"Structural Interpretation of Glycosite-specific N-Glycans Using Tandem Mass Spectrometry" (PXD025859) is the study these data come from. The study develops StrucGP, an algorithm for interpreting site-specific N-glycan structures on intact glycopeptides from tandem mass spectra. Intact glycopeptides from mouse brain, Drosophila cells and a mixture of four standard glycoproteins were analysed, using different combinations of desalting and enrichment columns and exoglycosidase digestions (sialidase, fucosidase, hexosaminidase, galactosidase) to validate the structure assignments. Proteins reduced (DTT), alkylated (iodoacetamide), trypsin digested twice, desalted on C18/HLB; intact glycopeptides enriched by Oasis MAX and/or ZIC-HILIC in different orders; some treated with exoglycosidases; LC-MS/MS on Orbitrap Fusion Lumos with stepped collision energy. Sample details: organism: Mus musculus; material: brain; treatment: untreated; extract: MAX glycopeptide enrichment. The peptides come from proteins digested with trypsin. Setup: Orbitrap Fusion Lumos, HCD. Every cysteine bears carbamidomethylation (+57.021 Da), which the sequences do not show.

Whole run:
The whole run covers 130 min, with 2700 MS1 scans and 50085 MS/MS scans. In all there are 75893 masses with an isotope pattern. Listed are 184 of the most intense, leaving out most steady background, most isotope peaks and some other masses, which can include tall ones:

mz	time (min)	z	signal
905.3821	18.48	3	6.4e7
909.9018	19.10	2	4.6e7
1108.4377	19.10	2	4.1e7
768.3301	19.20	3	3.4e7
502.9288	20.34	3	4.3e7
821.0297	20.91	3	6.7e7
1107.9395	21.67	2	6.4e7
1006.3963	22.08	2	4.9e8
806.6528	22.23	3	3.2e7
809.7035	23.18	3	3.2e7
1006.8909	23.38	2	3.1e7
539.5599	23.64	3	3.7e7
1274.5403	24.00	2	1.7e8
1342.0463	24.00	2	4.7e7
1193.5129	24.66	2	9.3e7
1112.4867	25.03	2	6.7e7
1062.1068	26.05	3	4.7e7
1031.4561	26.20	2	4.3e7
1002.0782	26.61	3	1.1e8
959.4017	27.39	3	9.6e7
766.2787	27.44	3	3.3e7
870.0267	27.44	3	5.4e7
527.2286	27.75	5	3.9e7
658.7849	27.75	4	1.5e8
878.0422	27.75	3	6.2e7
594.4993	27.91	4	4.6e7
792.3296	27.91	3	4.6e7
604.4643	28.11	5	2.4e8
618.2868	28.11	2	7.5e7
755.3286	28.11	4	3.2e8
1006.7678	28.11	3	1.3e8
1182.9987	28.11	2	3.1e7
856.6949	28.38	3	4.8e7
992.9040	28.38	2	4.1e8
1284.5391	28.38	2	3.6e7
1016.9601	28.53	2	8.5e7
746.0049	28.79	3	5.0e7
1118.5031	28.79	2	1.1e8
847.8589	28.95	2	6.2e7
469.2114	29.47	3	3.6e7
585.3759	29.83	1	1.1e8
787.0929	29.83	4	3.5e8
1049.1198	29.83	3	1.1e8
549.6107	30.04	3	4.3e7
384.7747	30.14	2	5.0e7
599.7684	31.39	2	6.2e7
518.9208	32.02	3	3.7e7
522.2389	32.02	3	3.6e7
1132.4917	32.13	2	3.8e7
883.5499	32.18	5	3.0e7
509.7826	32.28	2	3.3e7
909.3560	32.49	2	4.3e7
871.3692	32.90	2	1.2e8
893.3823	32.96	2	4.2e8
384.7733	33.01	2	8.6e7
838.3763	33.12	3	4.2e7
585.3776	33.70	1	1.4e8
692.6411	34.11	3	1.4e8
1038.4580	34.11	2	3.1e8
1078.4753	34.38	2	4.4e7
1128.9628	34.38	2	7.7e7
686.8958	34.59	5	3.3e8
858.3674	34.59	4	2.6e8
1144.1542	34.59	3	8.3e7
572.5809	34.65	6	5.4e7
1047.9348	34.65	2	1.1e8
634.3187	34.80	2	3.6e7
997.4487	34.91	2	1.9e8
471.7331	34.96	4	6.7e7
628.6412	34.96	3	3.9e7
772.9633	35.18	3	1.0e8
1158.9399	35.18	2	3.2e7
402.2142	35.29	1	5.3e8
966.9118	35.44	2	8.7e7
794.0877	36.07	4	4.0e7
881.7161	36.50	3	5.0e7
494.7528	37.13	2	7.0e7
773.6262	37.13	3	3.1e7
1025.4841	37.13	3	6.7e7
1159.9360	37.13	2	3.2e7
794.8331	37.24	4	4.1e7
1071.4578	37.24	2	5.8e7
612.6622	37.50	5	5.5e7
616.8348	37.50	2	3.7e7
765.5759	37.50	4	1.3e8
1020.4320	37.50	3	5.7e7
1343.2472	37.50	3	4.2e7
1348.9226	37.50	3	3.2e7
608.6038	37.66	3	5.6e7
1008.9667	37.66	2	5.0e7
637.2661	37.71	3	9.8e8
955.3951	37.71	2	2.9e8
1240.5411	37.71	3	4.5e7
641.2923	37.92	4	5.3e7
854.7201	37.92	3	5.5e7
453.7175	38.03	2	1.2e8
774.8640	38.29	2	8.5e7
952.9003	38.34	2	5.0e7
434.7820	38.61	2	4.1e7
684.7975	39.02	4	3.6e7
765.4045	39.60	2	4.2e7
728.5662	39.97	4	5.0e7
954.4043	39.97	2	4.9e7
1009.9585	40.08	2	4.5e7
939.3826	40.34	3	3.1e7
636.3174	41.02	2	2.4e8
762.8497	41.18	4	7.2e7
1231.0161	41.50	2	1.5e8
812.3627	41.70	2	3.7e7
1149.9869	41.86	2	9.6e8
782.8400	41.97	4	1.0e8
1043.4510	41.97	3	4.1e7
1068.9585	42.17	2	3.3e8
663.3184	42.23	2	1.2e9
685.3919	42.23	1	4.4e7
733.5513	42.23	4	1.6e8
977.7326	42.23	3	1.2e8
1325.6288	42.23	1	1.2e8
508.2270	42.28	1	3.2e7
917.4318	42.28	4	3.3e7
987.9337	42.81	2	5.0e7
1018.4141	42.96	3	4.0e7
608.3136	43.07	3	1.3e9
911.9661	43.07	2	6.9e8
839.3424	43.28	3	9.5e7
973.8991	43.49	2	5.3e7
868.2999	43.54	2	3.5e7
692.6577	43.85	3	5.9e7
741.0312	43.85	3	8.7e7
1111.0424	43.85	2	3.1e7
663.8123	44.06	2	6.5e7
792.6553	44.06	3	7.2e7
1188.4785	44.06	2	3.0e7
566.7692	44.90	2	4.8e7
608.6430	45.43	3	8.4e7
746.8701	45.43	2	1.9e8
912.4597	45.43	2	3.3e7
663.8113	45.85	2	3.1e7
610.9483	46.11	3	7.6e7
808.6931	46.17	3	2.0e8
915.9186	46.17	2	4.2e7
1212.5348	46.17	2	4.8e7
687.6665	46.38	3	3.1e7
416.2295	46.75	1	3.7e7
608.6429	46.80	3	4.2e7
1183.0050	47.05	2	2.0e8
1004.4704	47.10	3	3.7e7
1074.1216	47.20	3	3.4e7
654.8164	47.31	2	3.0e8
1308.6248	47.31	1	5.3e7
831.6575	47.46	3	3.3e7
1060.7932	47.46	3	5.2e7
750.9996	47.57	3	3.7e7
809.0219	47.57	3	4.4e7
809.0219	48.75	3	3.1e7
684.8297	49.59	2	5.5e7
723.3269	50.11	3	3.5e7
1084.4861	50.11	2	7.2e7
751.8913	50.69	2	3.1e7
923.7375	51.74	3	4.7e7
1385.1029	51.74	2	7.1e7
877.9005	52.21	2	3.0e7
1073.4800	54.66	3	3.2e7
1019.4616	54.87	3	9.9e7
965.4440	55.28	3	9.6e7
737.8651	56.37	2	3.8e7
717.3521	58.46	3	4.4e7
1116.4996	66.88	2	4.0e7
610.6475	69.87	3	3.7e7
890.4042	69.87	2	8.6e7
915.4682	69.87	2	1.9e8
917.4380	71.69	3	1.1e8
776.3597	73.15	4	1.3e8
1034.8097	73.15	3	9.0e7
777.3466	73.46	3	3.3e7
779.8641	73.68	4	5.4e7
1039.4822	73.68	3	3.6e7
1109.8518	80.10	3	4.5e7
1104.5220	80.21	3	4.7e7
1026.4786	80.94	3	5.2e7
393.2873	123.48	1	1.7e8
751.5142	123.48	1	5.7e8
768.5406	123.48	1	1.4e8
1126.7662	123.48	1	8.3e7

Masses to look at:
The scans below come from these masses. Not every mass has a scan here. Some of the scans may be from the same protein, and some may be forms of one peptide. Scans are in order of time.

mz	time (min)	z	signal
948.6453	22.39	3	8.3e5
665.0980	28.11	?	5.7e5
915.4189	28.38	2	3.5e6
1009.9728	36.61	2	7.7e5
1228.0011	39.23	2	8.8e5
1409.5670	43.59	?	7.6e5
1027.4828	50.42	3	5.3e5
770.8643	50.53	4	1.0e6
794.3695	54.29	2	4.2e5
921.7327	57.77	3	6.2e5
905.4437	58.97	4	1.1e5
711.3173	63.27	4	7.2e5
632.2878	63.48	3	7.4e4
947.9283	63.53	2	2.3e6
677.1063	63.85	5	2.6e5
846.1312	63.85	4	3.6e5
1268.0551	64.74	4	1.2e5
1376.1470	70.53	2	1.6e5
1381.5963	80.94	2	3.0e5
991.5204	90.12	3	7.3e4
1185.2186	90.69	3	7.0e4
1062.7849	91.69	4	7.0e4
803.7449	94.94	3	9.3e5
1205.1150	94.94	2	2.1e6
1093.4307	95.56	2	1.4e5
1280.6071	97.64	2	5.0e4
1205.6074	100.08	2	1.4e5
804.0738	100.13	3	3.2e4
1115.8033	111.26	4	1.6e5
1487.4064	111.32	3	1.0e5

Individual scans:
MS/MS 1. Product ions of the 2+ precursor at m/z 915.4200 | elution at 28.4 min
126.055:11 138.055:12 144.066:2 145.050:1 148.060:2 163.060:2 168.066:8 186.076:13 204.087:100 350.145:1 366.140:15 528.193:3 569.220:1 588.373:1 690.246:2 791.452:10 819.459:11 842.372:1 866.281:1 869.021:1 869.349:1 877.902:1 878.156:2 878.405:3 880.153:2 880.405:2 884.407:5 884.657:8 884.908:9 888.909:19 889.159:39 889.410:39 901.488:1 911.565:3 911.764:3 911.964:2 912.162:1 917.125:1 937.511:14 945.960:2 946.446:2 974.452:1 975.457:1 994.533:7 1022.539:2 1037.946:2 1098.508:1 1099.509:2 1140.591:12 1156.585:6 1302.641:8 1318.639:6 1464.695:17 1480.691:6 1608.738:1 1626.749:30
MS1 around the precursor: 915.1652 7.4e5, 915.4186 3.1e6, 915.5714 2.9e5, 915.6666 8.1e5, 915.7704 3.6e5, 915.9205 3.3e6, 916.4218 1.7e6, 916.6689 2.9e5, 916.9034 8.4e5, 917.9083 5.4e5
Matches: no reliable match

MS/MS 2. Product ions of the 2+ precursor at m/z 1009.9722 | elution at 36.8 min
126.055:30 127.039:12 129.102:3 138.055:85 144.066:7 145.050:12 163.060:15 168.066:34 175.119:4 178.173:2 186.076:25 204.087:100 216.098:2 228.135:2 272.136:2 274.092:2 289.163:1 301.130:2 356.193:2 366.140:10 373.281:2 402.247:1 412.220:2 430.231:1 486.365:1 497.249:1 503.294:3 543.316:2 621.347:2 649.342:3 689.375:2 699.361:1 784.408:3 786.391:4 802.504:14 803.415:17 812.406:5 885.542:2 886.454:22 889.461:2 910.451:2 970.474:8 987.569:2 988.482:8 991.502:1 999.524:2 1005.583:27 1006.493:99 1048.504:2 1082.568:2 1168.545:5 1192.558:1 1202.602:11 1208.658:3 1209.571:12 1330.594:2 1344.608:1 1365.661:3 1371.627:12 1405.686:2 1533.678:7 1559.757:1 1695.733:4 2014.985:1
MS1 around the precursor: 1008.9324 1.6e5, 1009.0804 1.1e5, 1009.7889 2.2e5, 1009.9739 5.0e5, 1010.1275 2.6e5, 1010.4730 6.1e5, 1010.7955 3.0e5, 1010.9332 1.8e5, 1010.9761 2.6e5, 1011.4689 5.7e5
Matches: {"N(HexNAc2Hex5)TTILLK": "90%"}
From: Transmembrane protein 87A (Tmem87a, Q8BXN9)
Fragment ions:
y(1)-H2O: 129.10
HexNAc fragment oxonium: 138.06
HexNAc fragment oxonium: 144.07
HexNAc-2H2O oxonium: 168.07
HexNAc-H2O oxonium: 186.08
HexNAc oxonium: 204.09
b(2): 216.10
HexHexNAc oxonium: 366.14
y(3): 373.28
b(4)-H2O: 412.22
b(4): 430.23
y(4): 486.37
Y1^2: 503.29
b(5): 543.32
Y0: 802.50
Y1: 1005.58
Y2: 1208.66

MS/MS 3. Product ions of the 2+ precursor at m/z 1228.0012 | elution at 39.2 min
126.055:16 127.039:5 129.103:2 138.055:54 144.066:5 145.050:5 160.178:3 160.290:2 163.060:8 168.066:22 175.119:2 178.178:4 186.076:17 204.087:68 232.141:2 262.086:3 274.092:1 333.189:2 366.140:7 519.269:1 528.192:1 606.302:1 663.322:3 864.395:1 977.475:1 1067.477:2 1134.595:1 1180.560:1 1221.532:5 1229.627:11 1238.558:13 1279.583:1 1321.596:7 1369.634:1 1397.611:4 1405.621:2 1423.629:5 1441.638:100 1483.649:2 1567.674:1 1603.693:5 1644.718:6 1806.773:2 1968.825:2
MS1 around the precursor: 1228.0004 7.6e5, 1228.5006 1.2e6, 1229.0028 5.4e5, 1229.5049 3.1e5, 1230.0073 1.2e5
Matches: {"TCLSN(HexNAc2Hex5)GSWTGR": "90%"}
From: CUB and sushi domain-containing protein 3 (Csmd3, Q80T79)
Fragment ions:
HexNAc fragment oxonium: 138.06
HexNAc fragment oxonium: 144.07
HexNAc-2H2O oxonium: 168.07
y(1): 175.12
HexNAc-H2O oxonium: 186.08
HexNAc oxonium: 204.09
y(2): 232.14
b(2): 262.09
y(3): 333.19
HexHexNAc oxonium: 366.14
y(4): 519.27
Hex2HexNAc oxonium: 528.19
y(5): 606.30
y(6): 663.32
y(8): 864.40
y(9): 977.48
Y0: 1238.56
Y1: 1441.64
Y2: 1644.72
Y3: 1806.77
Y4: 1968.83

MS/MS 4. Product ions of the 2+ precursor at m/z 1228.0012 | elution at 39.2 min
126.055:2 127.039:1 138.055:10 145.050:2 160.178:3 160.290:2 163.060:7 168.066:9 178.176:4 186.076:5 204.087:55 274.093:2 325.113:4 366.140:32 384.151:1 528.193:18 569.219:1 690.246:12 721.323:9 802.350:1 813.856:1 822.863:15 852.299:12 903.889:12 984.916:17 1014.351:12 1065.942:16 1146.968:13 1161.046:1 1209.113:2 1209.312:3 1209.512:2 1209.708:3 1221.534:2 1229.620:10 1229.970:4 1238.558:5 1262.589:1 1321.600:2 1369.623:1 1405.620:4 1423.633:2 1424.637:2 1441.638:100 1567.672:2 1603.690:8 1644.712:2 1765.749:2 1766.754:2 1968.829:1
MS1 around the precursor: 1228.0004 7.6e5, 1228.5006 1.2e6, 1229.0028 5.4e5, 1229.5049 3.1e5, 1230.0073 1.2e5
Matches: unassigned

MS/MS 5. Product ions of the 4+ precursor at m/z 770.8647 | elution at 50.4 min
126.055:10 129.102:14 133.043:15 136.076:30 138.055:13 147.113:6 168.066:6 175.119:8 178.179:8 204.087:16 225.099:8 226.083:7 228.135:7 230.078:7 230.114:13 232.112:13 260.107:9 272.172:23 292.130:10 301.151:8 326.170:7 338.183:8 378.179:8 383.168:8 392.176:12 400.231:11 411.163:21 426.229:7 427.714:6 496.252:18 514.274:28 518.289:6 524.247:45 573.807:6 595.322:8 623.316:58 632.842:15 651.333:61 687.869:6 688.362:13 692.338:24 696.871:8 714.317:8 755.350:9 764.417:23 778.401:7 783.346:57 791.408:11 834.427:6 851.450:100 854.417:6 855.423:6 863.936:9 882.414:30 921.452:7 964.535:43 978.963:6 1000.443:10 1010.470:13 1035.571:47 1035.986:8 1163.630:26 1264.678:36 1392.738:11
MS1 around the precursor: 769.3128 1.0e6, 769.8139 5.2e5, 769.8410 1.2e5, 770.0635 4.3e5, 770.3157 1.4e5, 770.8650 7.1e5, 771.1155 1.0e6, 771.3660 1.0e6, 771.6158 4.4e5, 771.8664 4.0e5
Matches: {"ADSHLVCVQNDDGNYQTQAISIHNQPR": "99%"}
From: Zinc finger FYVE domain-containing protein 9 (ZFYVE9, O95405, Homo sapiens)
Fragment ions:
immonium C(cam): 133.04
immonium Y: 136.08
y(1): 175.12
internal SH: 225.10
internal VQ: 228.14
internal ND: 230.08
internal QT: 230.11
internal VC-CO: 232.11
internal VC: 260.11
y(2): 272.17
internal YQ: 292.13
internal TQA: 301.15
y(5)^2: 326.17
internal SHL: 338.18
b(7)-H2O^2: 383.17
b(7)^2: 392.18
y(3): 400.23
b(4): 411.16
y(7)^2: 426.23
a(5): 496.25
y(4): 514.27
y(9)^2: 518.29
b(5): 524.25
y(10)-NH3^2: 573.81
a(6): 595.32
b(6): 623.32
y(11)^2: 632.84
y(5): 651.33
y(12)-H2O^2: 687.87
y(12)-NH3^2: 688.36
y(12)^2: 696.87
a(7): 755.35
y(6): 764.42
y(13)^2: 778.40
b(7): 783.35
y(7)-NH3: 834.43
y(7): 851.45
a(8): 854.42
y(15)-NH3^2: 855.42
y(15)^2: 863.94
b(8): 882.41
y(16)^2: 921.45
y(8): 964.54
y(17)^2: 978.96
b(9): 1010.47
y(9): 1035.57
y(18)^2: 1035.99
y(10): 1163.63
y(11): 1264.68
y(12): 1392.74

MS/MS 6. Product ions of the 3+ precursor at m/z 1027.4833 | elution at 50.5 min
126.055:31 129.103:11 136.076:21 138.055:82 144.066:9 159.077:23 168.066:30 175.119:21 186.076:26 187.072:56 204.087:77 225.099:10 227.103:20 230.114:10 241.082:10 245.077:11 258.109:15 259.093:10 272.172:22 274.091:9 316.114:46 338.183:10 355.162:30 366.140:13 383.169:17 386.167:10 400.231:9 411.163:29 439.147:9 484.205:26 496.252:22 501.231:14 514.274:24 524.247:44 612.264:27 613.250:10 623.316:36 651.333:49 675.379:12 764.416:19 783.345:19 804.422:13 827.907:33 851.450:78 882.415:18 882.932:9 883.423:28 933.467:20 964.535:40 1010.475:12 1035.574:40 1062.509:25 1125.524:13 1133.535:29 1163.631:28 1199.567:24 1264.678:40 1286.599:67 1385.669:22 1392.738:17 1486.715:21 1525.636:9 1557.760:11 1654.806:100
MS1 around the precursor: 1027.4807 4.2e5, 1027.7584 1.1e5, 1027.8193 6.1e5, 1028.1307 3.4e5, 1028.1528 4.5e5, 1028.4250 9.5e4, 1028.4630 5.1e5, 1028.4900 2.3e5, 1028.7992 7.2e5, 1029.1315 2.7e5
Same neutral mass as scan 5, at another charge and at about the same time. The peaks in common include scan 5's y(5), y(6), y(7), y(8), y(9), y(10), y(11) and y(12).
Matches: {"ADSHLVCVQNDDGNYQTQAISIHNQPR": "99%"}
From: Zinc finger FYVE domain-containing protein 9 (ZFYVE9, O95405, Homo sapiens)
Fragment ions:
immonium Y: 136.08
a(2): 159.08
y(1): 175.12
b(2): 187.07
y(2): 272.17
internal SHL: 338.18
b(7)-H2O^2: 383.17
y(3): 400.23
b(4): 411.16
a(5): 496.25
y(4): 514.27
b(5): 524.25
b(6): 623.32
y(5): 651.33
y(6): 764.42
b(7): 783.35
y(7): 851.45
b(8): 882.42
y(8): 964.54
b(9): 1010.48
y(9): 1035.57
y(10): 1163.63
y(11): 1264.68
y(12): 1392.74
b(14): 1525.64

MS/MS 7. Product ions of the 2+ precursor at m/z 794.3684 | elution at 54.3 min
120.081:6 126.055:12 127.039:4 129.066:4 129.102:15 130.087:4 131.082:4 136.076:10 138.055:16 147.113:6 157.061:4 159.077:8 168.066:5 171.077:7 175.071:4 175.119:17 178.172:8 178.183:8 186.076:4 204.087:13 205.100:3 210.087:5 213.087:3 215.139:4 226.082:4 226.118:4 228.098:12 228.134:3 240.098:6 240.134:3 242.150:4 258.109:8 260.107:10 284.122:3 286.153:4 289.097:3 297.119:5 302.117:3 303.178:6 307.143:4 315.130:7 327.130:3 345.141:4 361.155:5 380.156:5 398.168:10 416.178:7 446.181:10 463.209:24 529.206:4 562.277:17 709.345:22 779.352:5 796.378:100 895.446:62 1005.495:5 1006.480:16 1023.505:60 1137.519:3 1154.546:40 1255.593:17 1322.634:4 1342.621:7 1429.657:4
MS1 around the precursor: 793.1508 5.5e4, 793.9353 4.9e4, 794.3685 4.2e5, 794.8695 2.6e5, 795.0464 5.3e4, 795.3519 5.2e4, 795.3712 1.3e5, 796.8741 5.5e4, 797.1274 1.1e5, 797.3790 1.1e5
Matches: {"ASSSTMQVSFVCQR": "99%"}
From: Beclin-1 (Becn1, O88597)
Fragment ions:
immonium F: 120.08
a(2): 131.08
internal SS-H2O: 157.06
b(2): 159.08
internal SS: 175.07
y(1): 175.12
b(3)-H2O: 228.10
internal QV: 228.13
internal MQ: 260.11
y(2)-NH3: 286.15
internal CQ: 289.10
y(2): 303.18
b(4)-H2O: 315.13
internal TMQ: 361.16
b(5)-H2O: 416.18
y(3)-NH3: 446.18
y(3): 463.21
y(4): 562.28
y(5): 709.35
y(6)-NH3: 779.35
y(6): 796.38
y(7): 895.45
y(8)-H2O: 1005.50
y(8)-NH3: 1006.48
y(8): 1023.51
y(9)-NH3: 1137.52
y(9): 1154.55
y(10): 1255.59
y(11): 1342.62
y(12): 1429.66

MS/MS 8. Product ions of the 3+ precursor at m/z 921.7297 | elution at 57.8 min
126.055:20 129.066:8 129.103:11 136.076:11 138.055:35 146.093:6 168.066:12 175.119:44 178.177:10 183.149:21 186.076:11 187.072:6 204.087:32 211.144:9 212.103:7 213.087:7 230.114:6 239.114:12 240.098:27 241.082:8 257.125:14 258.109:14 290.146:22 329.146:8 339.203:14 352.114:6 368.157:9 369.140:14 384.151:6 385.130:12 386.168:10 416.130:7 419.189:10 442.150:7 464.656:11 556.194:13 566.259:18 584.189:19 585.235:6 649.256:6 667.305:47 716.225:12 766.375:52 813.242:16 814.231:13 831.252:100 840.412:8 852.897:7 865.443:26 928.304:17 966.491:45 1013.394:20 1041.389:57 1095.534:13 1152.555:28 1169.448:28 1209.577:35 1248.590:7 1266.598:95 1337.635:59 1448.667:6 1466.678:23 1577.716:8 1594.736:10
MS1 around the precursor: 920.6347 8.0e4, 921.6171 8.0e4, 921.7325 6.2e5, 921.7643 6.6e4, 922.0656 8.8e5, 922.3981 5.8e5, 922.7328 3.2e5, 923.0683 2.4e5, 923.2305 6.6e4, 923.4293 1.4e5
Matches: {"SCHGNCDPIQQEAGGGETVVTFEDR": "99%"}
From: Voltage-dependent R-type calcium channel subunit alpha-1E (Cacna1e, Q61290)
Fragment ions:
internal AG: 129.07
y(1): 175.12
internal PI-CO: 183.15
internal GE: 187.07
internal PI: 211.14
internal DP: 213.09
internal QE-CO: 230.11
internal QE-H2O: 240.10
internal QQ: 257.13
internal QE: 258.11
y(2): 290.15
internal QEA: 329.15
internal PIQ: 339.20
internal QQE-H2O: 368.16
b(3): 385.13
internal QQE: 386.17
b(7)^2: 416.13
y(3): 419.19
b(4): 442.15
b(8)^2: 464.66
b(5): 556.19
y(4): 566.26
b(11)^2: 649.26
y(5): 667.31
b(6): 716.23
y(6): 766.38
b(7)-H2O: 813.24
b(7)-NH3: 814.23
b(7): 831.25
y(16)-H2O^2: 852.90
y(7): 865.44
b(8): 928.30
y(8): 966.49
a(9): 1013.39
b(9): 1041.39
y(9): 1095.53
y(10): 1152.56
b(10): 1169.45
y(11): 1209.58
y(12)-H2O: 1248.59
y(12): 1266.60
y(13): 1337.64
y(14)-H2O: 1448.67
y(14): 1466.68
y(15)-NH3: 1577.72
y(15): 1594.74

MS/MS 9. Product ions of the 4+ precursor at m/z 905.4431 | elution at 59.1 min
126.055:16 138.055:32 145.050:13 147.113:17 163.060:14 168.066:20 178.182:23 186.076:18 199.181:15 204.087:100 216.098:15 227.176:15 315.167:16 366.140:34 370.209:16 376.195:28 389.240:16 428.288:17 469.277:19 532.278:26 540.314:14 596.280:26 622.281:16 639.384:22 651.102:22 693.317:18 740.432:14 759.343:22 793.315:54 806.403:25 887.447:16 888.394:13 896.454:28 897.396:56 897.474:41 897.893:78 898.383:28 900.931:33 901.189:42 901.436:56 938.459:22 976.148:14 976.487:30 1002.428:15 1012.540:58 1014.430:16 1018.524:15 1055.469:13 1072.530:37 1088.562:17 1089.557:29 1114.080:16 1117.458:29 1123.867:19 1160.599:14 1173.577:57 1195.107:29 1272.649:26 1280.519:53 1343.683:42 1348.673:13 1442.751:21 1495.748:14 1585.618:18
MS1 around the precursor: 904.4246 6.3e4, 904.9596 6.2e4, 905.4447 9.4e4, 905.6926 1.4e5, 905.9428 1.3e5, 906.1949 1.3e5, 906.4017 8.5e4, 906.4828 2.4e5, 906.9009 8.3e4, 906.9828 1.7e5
Matches: no peptide assigned

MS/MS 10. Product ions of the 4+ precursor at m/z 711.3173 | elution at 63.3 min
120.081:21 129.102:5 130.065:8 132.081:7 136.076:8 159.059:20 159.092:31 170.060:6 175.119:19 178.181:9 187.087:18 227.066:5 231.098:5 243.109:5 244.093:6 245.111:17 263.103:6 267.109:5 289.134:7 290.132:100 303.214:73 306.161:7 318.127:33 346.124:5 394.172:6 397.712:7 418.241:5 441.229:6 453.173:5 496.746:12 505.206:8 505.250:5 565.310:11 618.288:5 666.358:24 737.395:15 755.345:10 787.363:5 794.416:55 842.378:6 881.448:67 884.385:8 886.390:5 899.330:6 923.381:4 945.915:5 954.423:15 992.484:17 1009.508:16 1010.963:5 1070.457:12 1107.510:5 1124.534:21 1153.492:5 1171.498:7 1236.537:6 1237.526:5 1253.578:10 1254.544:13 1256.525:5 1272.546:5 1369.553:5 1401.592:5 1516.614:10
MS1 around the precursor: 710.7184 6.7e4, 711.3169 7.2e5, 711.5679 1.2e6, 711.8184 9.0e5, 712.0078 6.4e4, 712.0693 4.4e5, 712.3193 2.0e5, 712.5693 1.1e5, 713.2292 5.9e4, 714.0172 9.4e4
Matches: {"MWFDNQIHEADTTEDQSGATFDKR": "99%"}
From: Sodium/potassium-transporting ATPase subunit alpha-2 (Atp1a2, Q6PIE5)
Fragment ions:
immonium F: 120.08
immonium W: 159.09
y(1): 175.12
internal TE: 231.10
internal NQ: 243.11
internal DQ: 244.09
internal FD: 263.10
internal HE: 267.11
a(2): 290.13
y(2): 303.21
b(2): 318.13
internal TED: 346.12
y(7)^2: 397.71
y(3): 418.24
y(8)^2: 441.23
internal HEAD: 453.17
y(9)-NH3^2: 496.75
internal FDNQ: 505.21
y(4): 565.31
y(11)-H2O^2: 618.29
y(5): 666.36
y(6): 737.40
y(7): 794.42
y(22)^3: 842.38
y(8): 881.45
y(17)-NH3^2: 945.92
y(17)^2: 954.42
y(9)-NH3: 992.48
y(9): 1009.51
y(18)^2: 1010.96
y(10)-NH3: 1107.51
y(10): 1124.53
y(11): 1253.58
b(10)-H2O: 1254.54
b(10): 1272.55
b(11)-H2O: 1369.55

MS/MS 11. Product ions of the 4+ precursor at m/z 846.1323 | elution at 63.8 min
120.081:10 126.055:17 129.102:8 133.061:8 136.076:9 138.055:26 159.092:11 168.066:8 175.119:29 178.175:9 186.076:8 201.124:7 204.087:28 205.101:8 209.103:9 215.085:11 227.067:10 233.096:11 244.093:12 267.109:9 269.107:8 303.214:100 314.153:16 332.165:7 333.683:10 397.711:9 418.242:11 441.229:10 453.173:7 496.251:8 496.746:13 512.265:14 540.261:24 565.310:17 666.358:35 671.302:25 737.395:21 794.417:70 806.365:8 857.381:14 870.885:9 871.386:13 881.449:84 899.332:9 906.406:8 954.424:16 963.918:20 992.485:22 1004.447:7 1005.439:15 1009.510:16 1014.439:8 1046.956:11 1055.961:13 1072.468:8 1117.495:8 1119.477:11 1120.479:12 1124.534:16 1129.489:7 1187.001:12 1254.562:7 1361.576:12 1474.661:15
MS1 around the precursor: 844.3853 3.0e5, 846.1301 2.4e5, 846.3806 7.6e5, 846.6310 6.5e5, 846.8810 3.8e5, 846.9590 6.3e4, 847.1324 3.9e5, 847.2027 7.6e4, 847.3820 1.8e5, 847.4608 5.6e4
Against scan 10, this peptide measures about 539.26 Da heavier. Shared peaks include scan 10's y(6), y(7), y(7)^2, y(8), y(8)^2, y(9), y(10) and y(17)^2. Shifted by that mass: scan 10's b(2) to 857.38 (b(7) here).
Matches: {"MTVAHMWFDNQIHEADTTEDQSGATFDKR": "99%"}
From: Sodium/potassium-transporting ATPase subunit alpha-2 (Atp1a2, Q6PIE5)
Fragment ions:
immonium F: 120.08
immonium W: 159.09
y(1): 175.12
internal TV: 201.12
a(2): 205.10
internal AH: 209.10
b(2)-H2O: 215.09
b(2): 233.10
internal DQ: 244.09
internal HE: 267.11
internal HM: 269.11
y(2): 303.21
b(3)-H2O: 314.15
b(3): 332.17
y(5)^2: 333.68
y(7)^2: 397.71
y(3): 418.24
y(8)^2: 441.23
internal HEAD: 453.17
y(9)-H2O^2: 496.25
y(9)-NH3^2: 496.75
a(5): 512.27
b(5): 540.26
y(4): 565.31
y(5): 666.36
b(6): 671.30
y(6): 737.40
y(7): 794.42
b(13)^2: 806.37
b(7): 857.38
b(14)^2: 870.89
b(14)^2+i: 871.39
y(8): 881.45
b(15)^2: 906.41
y(17)^2: 954.42
b(16)^2: 963.92
y(9)-NH3: 992.49
b(8): 1004.45
b(17)-H2O^2: 1005.44
y(9): 1009.51
b(17)^2: 1014.44
b(18)-H2O^2: 1055.96
b(9): 1119.48
b(19)-H2O^2: 1120.48
y(10): 1124.53
b(19)^2: 1129.49
b(20)^2: 1187.00
y(22)-NH3^2: 1254.56
b(11): 1361.58
b(12): 1474.66

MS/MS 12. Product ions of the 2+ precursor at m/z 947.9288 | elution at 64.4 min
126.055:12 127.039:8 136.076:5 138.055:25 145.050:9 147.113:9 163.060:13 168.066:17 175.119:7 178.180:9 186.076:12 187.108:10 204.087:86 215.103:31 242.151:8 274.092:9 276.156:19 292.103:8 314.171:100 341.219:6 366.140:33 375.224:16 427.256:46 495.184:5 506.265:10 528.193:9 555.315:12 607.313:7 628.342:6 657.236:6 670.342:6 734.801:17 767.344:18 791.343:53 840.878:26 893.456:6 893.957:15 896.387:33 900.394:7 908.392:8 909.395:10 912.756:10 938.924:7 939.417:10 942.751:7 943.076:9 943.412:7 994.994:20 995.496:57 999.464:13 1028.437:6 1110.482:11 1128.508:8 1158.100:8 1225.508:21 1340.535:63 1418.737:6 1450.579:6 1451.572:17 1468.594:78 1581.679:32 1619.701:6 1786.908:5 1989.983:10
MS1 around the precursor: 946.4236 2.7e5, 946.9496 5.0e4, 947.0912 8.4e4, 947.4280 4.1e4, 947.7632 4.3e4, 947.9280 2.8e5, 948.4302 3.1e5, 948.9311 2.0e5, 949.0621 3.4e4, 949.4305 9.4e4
Matches: {"DVVIQDDDVECTMVEK": "99%"}
From: Protein kinase C alpha type (Prkca, P20444) (or a close relative)
Fragment ions:
y(1): 147.11
a(2): 187.11
b(2): 215.10
internal IQ: 242.15
y(2): 276.16
b(3): 314.17
internal VIQ: 341.22
y(3): 375.22
b(4): 427.26
y(4): 506.27
b(5): 555.32
y(5): 607.31
b(6): 670.34
y(12)^2: 734.80
y(6): 767.34
y(13)^2: 791.34
y(14)^2: 840.88
y(7): 896.39
b(8): 900.39
p-H2O^2: 938.92
p-NH3^2: 939.42
b(9): 999.46
y(9): 1110.48
b(10): 1128.51
y(10): 1225.51
y(11): 1340.54
y(12)-H2O: 1450.58
y(12)-NH3: 1451.57
y(12): 1468.59
y(13): 1581.68
b(14): 1619.70

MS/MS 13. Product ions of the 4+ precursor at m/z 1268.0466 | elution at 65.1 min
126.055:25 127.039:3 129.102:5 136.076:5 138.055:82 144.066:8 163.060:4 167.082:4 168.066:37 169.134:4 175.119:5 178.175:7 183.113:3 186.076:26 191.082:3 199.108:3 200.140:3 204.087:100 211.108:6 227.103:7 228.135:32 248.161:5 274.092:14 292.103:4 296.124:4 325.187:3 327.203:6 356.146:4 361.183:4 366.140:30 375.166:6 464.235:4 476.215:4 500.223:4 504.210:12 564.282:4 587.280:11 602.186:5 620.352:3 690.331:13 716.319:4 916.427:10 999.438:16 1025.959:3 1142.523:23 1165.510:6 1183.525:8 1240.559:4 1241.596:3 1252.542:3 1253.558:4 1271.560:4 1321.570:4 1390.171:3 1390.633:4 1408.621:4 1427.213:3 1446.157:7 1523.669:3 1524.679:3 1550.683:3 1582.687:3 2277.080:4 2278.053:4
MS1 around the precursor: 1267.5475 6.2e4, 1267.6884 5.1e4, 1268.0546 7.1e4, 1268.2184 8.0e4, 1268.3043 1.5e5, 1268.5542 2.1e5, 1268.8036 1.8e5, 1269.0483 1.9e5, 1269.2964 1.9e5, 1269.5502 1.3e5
Matches: no peptide assigned

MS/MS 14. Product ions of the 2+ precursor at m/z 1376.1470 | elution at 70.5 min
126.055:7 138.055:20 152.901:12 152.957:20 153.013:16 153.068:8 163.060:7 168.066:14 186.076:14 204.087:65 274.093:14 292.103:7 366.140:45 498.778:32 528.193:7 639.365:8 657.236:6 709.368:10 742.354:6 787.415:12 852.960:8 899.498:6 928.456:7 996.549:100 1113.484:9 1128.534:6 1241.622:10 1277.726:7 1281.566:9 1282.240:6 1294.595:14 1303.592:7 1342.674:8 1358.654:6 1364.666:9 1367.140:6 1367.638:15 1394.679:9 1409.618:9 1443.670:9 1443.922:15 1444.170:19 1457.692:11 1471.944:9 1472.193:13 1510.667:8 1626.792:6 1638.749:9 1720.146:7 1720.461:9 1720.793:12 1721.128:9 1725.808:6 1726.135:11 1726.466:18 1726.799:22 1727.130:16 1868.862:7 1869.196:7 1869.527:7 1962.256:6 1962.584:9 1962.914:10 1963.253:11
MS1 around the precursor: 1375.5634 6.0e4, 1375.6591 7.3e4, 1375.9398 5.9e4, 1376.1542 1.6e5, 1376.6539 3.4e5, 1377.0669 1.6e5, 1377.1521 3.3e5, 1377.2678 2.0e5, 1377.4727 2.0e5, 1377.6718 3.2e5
Matches: {"AYHEQLSVAEITN(deam)ACFEPANQMVK": "90%"}
From: Tubulin alpha-1A chain (Tuba1a, P68369) (or a close relative)
Fragment ions:
b(6): 742.35
y(7): 787.42
b(8): 928.46
b(10): 1128.53
b(11): 1241.62
y(11): 1294.60
b(12): 1342.67
p-H2O^2: 1367.14
p-NH3^2: 1367.64
y(12): 1409.62
b(13): 1457.69
y(13): 1510.67

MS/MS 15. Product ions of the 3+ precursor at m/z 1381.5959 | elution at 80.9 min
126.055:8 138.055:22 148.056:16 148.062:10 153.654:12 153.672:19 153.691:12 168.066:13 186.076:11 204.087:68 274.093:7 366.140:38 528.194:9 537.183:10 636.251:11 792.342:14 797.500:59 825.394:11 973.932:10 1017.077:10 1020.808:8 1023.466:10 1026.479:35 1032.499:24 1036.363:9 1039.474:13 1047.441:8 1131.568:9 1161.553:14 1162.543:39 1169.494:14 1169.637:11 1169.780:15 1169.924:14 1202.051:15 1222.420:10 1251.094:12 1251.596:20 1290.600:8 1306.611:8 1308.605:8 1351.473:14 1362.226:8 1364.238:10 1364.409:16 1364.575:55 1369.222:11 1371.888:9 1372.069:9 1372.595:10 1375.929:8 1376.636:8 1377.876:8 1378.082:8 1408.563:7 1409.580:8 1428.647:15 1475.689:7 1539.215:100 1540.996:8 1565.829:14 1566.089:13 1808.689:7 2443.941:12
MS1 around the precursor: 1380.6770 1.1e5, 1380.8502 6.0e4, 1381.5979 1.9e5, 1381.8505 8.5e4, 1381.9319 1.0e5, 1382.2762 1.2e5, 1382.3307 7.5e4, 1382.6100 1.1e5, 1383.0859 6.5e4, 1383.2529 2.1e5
Matches: {"YNQESYGSSGGYSQQANLGPTSDEFGQQPSGPTSFNN(deam)QI": "25%", "YNQESYGSSGGYSQQANLGPTSDEFGQQPSGPTSFN(deam)NQI": "20%", "YNQESYGSSGGYSQQANLGPTSDEFGQQPSGPTSFNNQ(deam)I": "10%"}
From: Synaptoporin (Synpr, Q8BGN8), if the peptide is right
Fragment ions for the first candidate:
y(11): 1162.54
y(12): 1290.60
p-NH3^3: 1375.93
y(14): 1475.69

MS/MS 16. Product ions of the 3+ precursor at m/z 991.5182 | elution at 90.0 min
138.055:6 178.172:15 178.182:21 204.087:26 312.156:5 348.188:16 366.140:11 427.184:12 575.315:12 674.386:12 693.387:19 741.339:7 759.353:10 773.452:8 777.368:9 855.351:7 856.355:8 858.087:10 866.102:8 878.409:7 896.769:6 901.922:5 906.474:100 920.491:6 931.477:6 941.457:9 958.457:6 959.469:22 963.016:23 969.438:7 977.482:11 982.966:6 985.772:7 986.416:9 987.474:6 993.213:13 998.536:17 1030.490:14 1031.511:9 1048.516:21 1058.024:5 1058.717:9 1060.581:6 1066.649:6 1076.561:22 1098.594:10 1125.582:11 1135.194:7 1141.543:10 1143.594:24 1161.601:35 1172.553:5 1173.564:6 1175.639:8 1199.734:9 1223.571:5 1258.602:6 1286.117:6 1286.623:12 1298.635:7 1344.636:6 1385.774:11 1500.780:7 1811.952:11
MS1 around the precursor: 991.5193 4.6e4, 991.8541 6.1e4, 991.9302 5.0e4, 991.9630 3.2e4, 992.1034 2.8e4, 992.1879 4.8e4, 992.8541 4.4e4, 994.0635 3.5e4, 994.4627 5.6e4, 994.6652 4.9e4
Matches: {"ATTESTSVTVAIPDVDPLVDSTVVNISNK": "90%"}
From: Voltage-dependent R-type calcium channel subunit alpha-1E (Cacna1e, Q61290)
Fragment ions:
internal PDV: 312.16
y(3): 348.19
internal PDVD: 427.18
y(5): 575.32
y(6): 674.39
y(13)^2: 693.39
b(8)-H2O: 759.35
y(7): 773.45
b(8): 777.37
b(9): 878.41
y(17)^2: 906.47
b(10)-H2O: 959.47
y(18)^2: 963.02
b(10): 977.48
y(19)^2: 998.54
b(11): 1048.52
y(10): 1076.56
y(21)^2: 1098.59
b(12)-H2O: 1143.59
b(12): 1161.60
y(11): 1175.64
y(13): 1385.77
y(14): 1500.78
y(17): 1811.95

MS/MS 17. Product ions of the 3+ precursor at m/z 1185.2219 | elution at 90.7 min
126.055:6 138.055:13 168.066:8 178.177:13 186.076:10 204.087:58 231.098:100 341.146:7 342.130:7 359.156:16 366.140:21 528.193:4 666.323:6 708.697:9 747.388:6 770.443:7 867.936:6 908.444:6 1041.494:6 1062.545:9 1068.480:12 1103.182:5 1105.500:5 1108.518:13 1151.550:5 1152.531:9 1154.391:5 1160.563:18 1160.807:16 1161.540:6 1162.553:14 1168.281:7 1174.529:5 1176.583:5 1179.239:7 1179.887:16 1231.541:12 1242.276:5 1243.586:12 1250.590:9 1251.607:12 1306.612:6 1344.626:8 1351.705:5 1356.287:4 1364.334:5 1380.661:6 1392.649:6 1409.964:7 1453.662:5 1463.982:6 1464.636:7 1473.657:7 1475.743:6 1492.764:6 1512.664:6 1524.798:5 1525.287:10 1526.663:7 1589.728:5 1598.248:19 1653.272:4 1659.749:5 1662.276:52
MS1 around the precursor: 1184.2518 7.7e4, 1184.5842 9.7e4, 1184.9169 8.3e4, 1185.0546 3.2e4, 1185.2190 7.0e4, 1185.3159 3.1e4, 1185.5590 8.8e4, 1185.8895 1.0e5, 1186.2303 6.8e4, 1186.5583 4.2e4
Matches: {"ECISIHVGQAGVQIGNACWELYCLEHGIQPD": "90%"}
From: Tubulin alpha-1A chain (Tuba1a, P68369) (or a close relative)
Fragment ions:
y(2): 231.10
y(3)-H2O: 341.15
y(3)-NH3: 342.13
y(3): 359.16
y(6): 666.32
b(17)^2: 867.94
y(8): 908.44
y(9): 1068.48
b(20)^2: 1105.50
y(10): 1231.54
b(22)^2: 1243.59
b(12): 1251.61
y(11): 1344.63
y(12): 1473.66
b(14)-NH3: 1475.74
b(14): 1492.76
b(28)-NH3^2: 1589.73
b(28)^2: 1598.25
b(29)-H2O^2: 1653.27
y(13): 1659.75
b(29)^2: 1662.28

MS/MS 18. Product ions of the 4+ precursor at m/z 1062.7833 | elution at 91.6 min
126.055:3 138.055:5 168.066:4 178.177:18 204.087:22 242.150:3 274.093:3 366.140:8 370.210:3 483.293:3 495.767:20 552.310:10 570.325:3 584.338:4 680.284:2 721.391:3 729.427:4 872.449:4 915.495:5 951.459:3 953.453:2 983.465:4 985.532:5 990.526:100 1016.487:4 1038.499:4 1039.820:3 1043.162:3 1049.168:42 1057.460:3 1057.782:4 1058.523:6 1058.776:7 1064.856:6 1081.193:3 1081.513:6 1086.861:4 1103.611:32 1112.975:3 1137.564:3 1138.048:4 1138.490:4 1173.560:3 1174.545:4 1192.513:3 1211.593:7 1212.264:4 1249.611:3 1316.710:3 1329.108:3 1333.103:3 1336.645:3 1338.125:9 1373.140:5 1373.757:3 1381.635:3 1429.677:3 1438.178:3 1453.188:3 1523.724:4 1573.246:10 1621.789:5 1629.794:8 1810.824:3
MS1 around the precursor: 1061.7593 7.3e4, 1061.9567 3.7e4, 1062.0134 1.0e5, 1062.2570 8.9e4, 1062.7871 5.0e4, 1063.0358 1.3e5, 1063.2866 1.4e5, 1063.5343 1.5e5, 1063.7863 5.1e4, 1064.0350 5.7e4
Matches: {"LQQLSGSSAISSSDLFGNMDGAHGGGTVSLGNVLPTADIAQFK": "90%"}
Fragment ions:
b(2): 242.15
b(3): 370.21
b(4): 483.29
y(9)^2: 495.77
y(10)^2: 552.31
b(5): 570.33
y(6): 721.39
b(9): 872.45
b(10): 985.53
y(9): 990.53
p-NH3^4: 1058.52
p-NH3^4+i: 1058.78
y(10): 1103.61
y(12): 1316.71
b(28)-H2O^2: 1329.11
b(28)^2: 1338.13
y(13): 1373.76
b(29)^2: 1381.64
b(30)-NH3^2: 1429.68
b(30)^2: 1438.18
b(32)^2: 1523.72
b(33)^2: 1573.25
b(34)^2: 1629.79

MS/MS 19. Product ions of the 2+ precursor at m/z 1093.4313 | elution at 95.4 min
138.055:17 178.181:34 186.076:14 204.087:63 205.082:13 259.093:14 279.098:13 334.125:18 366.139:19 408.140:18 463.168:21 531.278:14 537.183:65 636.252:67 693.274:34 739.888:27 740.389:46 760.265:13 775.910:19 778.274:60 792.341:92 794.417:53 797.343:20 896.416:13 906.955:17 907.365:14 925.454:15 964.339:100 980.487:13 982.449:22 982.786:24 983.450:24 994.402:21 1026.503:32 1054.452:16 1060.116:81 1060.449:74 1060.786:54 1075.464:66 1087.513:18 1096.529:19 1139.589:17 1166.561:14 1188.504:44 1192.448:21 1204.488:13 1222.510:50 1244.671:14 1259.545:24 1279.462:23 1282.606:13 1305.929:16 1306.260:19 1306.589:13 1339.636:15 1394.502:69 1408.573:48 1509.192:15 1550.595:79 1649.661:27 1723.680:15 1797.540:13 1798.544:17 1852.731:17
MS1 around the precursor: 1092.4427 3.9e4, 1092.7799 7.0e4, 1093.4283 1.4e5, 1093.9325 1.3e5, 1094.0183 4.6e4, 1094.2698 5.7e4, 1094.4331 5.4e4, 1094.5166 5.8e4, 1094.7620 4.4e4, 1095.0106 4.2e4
Matches: {"DYEEVGVDSVEGEGEEEGEE": "99%"}
From: Tubulin alpha-1A chain (Tuba1a, P68369) (or a close relative)
Fragment ions:
y(2)-H2O: 259.09
b(2): 279.10
y(3): 334.13
b(3): 408.14
y(4): 463.17
b(4): 537.18
b(5): 636.25
b(6): 693.27
y(7)-H2O: 760.27
y(7): 778.27
b(7): 792.34
b(8): 907.37
y(9): 964.34
b(9): 994.40
b(10)-H2O: 1075.46
y(11): 1192.45
b(11): 1222.51
y(13): 1394.50
b(13): 1408.57
y(15): 1550.60
y(16): 1649.66
b(16): 1723.68
b(17): 1852.73

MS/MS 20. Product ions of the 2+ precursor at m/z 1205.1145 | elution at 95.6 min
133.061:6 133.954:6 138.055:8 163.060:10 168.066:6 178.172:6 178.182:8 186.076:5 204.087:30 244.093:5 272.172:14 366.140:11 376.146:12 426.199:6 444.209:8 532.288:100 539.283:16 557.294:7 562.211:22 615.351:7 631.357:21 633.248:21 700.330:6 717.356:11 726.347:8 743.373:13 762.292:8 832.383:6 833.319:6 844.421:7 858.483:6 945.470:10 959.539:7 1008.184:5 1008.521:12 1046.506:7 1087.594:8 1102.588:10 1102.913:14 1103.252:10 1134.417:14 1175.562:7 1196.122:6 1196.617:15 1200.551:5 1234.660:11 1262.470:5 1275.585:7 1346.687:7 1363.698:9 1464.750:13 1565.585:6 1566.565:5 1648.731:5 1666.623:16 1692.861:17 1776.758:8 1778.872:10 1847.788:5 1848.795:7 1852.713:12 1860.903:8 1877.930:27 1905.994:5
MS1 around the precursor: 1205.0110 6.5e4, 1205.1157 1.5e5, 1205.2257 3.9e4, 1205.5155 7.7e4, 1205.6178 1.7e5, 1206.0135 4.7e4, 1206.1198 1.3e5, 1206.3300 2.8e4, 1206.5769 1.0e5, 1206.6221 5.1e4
Matches: {"FDGALNVDLTEFQTNLVPYPR": "99%"}
From: Tubulin alpha-1A chain (Tuba1a, P68369) (or a close relative)
Fragment ions:
internal DGA: 244.09
y(2): 272.17
y(4): 532.29
y(5): 631.36
b(7)-NH3: 700.33
b(7): 717.36
b(8): 832.38
y(7): 858.48
b(9): 945.47
y(8): 959.54
b(10): 1046.51
y(9): 1087.59
b(11): 1175.56
y(10): 1234.66
y(11)-NH3: 1346.69
y(11): 1363.70
y(12): 1464.75
y(14): 1692.86
b(16): 1778.87
b(17)-NH3: 1860.90
b(17): 1877.93
Probably co-isolated: DNLTLWTSDTQGDEAEAGEGGEN (2+), giving y(1) 133.06, y(4) 376.15, b(4) 444.21, b(5) 557.29, y(6) 562.21, y(7) 633.25, b(6) 743.37, y(8) 762.29, b(7) 844.42, y(12) 1134.42, y(13) 1262.47, b(11) 1275.59, y(16) 1565.59, y(17) 1666.62, b(16) 1776.76, b(17) 1847.79, y(18) 1852.71

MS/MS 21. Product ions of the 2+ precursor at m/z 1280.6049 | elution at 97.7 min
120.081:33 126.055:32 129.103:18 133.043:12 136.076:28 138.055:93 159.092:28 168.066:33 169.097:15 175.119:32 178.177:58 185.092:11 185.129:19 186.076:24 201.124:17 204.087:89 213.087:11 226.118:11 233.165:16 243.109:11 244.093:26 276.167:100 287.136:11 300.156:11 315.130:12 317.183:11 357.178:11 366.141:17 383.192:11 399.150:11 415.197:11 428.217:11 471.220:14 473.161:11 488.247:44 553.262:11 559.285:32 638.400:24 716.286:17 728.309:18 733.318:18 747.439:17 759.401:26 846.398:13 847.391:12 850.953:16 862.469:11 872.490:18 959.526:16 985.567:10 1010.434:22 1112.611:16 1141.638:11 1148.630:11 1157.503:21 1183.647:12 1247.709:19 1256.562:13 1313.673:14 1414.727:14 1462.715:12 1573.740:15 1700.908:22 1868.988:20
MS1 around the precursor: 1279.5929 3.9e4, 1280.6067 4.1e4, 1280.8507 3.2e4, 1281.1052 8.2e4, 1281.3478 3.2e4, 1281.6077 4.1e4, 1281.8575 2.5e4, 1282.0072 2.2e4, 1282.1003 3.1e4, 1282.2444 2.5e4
Matches: {"LADQCTGLQGFLVFHSFGGGTGSGF": "90%"}
From: Tubulin alpha-1A chain (Tuba1a, P68369) (or a close relative)
Fragment ions:
immonium F: 120.08
immonium C(cam): 133.04
b(2): 185.13
b(3): 300.16
b(4): 428.22
b(7)-H2O: 728.31
y(11): 1010.43
y(12): 1157.50
y(13): 1256.56
y(16): 1573.74

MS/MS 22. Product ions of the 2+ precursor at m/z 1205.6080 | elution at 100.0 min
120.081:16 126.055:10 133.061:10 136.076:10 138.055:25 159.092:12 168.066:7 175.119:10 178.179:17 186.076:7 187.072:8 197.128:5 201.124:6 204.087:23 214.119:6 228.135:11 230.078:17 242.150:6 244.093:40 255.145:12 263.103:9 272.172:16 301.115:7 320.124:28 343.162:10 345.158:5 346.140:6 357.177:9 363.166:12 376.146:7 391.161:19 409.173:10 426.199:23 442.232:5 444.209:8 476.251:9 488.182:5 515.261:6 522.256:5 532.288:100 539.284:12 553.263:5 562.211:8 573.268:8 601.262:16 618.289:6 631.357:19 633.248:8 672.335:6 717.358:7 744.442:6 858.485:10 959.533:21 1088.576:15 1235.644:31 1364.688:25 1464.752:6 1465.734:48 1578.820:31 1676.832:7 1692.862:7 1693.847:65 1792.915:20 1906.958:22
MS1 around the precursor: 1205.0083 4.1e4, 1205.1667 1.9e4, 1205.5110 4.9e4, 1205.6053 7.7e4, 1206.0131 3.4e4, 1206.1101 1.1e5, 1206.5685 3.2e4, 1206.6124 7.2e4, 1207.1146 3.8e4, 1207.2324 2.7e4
Relative to scan 20, the neutral mass is about 0.99 Da heavier. The peaks in common include scan 20's b(7), y(2), y(4), y(5), y(7) and y(8). Shifted by that mass: that scan's y(9) to 1088.58, y(10) to 1235.64, y(11) to 1364.69, y(12) to 1465.73, y(14) to 1693.85.
Matches: {"FDGALNVDLTEFQ(deam)TNLVPYPR": "99%"}
From: Tubulin alpha-1A chain (Tuba1a, P68369) (or a close relative)
Fragment ions:
immonium F: 120.08
immonium Y: 136.08
y(1): 175.12
internal VP: 197.13
internal NV: 214.12
internal LN: 228.14
internal GAL: 242.15
internal DGA: 244.09
y(2)-NH3: 255.15
b(2): 263.10
y(2): 272.17
b(3): 320.12
internal DGAL: 357.18
a(4): 363.17
b(4): 391.16
internal LNVD: 442.23
y(4)-NH3: 515.26
y(4): 532.29
b(6)-NH3: 601.26
b(6): 618.29
y(5): 631.36
b(7): 717.36
y(6): 744.44
y(7): 858.49
y(8): 959.53
y(9): 1088.58
y(10): 1235.64
y(11): 1364.69
y(12): 1465.73
y(13): 1578.82
y(14)-NH3: 1676.83
y(14): 1693.85
y(15): 1792.92
y(16): 1906.96

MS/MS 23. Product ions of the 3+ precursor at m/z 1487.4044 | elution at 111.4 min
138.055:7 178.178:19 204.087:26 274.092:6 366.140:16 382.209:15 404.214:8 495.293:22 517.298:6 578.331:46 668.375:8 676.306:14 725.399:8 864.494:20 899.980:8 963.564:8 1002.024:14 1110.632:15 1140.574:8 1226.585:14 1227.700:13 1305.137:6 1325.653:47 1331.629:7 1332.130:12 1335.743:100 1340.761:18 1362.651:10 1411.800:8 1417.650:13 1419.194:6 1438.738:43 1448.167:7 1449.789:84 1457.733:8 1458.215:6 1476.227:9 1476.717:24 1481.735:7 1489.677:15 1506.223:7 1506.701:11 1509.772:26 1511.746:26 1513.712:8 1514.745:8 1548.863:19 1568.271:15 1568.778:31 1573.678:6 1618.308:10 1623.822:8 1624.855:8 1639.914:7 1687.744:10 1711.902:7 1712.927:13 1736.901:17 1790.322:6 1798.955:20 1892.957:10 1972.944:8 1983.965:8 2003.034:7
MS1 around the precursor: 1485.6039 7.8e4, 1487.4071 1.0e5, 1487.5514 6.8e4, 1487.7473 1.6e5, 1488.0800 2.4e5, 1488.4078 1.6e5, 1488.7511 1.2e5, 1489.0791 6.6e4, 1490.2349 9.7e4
Matches: {"GQPVLT(ph)PPDQLVIANIDQSDFEGFSYVNPQFVHPILQSAV": "98%"}
From: Protein kinase C alpha type (Prkca, P20444)
Fragment ions:
b(4): 382.21
y(4): 404.21
b(5): 495.29
y(5): 517.30
b(6)-H3PO4: 578.33
y(12)^2: 668.38
b(6): 676.31
y(13)^2: 725.40
y(8): 864.49
y(16)^2: 899.98
y(9): 963.56
y(18)^2: 1002.02
y(10): 1110.63
b(11): 1226.59
y(23)^2: 1305.14
b(12): 1325.65
y(12): 1335.74
b(13)-H3PO4: 1340.76
y(24)^2: 1362.65
b(14)-H3PO4: 1411.80
y(25)^2: 1419.19
b(13): 1438.74
y(13): 1449.79
y(26)^2: 1476.23
y(26)^2+i: 1476.72
p-NH3^3: 1481.74
b(14): 1509.77
y(27)^2: 1511.75
y(14): 1548.86
y(28)^2: 1568.27
y(28)^2+i: 1568.78
b(15): 1623.82
b(16): 1736.90
y(16): 1798.96
y(34)^2: 1892.96
y(18): 2003.03

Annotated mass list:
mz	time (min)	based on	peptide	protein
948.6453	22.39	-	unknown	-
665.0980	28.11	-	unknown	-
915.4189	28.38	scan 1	unknown	-
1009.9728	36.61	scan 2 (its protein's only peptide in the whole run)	N(HexNAc2Hex5)TTILLK	Tmem87a (rests on one peptide)
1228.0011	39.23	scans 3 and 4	TCLSN(HexNAc2Hex5)GSWTGR	Csmd3
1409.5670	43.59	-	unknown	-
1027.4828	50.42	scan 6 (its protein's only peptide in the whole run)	ADSHLVCVQNDDGNYQTQAISIHNQPR	ZFYVE9 (rests on one peptide)
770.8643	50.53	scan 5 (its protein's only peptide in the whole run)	ADSHLVCVQNDDGNYQTQAISIHNQPR	ZFYVE9 (rests on one peptide)
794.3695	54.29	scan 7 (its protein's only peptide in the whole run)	ASSSTMQVSFVCQR	Becn1 (rests on one peptide)
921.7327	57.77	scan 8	SCHGNCDPIQQEAGGGETVVTFEDR	Cacna1e
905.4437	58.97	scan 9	unknown	-
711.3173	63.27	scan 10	MWFDNQIHEADTTEDQSGATFDKR	Atp1a2
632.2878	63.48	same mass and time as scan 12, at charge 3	DVVIQDDDVECTMVEK	Prkca (or a close relative)
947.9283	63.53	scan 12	DVVIQDDDVECTMVEK	Prkca (or a close relative)
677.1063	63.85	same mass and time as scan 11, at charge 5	MTVAHMWFDNQIHEADTTEDQSGATFDKR	Atp1a2
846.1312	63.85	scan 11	MTVAHMWFDNQIHEADTTEDQSGATFDKR	Atp1a2
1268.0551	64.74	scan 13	unknown	-
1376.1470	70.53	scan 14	AYHEQLSVAEITN(deam)ACFEPANQMVK	Tuba1a (or a close relative)
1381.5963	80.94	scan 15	YNQESYGSSGGYSQQANLGPTSDEFGQQPSGPTSFNN(deam)QI (only a guess)	Synpr, if the peptide is right
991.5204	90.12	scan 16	ATTESTSVTVAIPDVDPLVDSTVVNISNK	Cacna1e
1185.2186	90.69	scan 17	ECISIHVGQAGVQIGNACWELYCLEHGIQPD	Tuba1a (or a close relative)
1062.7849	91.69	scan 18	LQQLSGSSAISSSDLFGNMDGAHGGGTVSLGNVLPTADIAQFK	-
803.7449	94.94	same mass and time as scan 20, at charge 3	FDGALNVDLTEFQTNLVPYPR	Tuba1a (or a close relative)
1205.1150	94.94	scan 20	FDGALNVDLTEFQTNLVPYPR	Tuba1a (or a close relative)
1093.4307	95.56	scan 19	DYEEVGVDSVEGEGEEEGEE	Tuba1a (or a close relative)
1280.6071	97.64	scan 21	LADQCTGLQGFLVFHSFGGGTGSGF	Tuba1a (or a close relative)
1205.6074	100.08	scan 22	FDGALNVDLTEFQ(deam)TNLVPYPR	Tuba1a (or a close relative)
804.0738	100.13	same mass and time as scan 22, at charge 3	FDGALNVDLTEFQ(deam)TNLVPYPR	Tuba1a (or a close relative)
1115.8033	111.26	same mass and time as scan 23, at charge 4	GQPVLT(ph)PPDQLVIANIDQSDFEGFSYVNPQFVHPILQSAV	Prkca
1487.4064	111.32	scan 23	GQPVLT(ph)PPDQLVIANIDQSDFEGFSYVNPQFVHPILQSAV	Prkca

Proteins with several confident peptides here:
- Scans 8 and 16: 2 peptides of Voltage-dependent R-type calcium channel subunit alpha-1E (Cacna1e, Q61290). These scans cover residues 888-912 and 1065-1093 of its 2272 residues.
- Scans 10 and 11: 2 peptides of Sodium/potassium-transporting ATPase subunit alpha-2 (Atp1a2, Q6PIE5). These scans cover residues 384-412 of its 1020 residues.
- Scans 12 and 23: 2 peptides of Protein kinase C alpha type (Prkca, P20444). These scans cover residues 373-388 and 633-672 of its 672 residues. 1 of the peptides could also come from a close relative.
- Scans 14, 17, 19, 20, 21 and 22: 5 peptides of Tubulin alpha-1A chain (Tuba1a, P68369). These scans cover residues 3-33, 125-149, 244-264, 281-304 and 431-450 of its 451 residues. Each could also come from a close relative.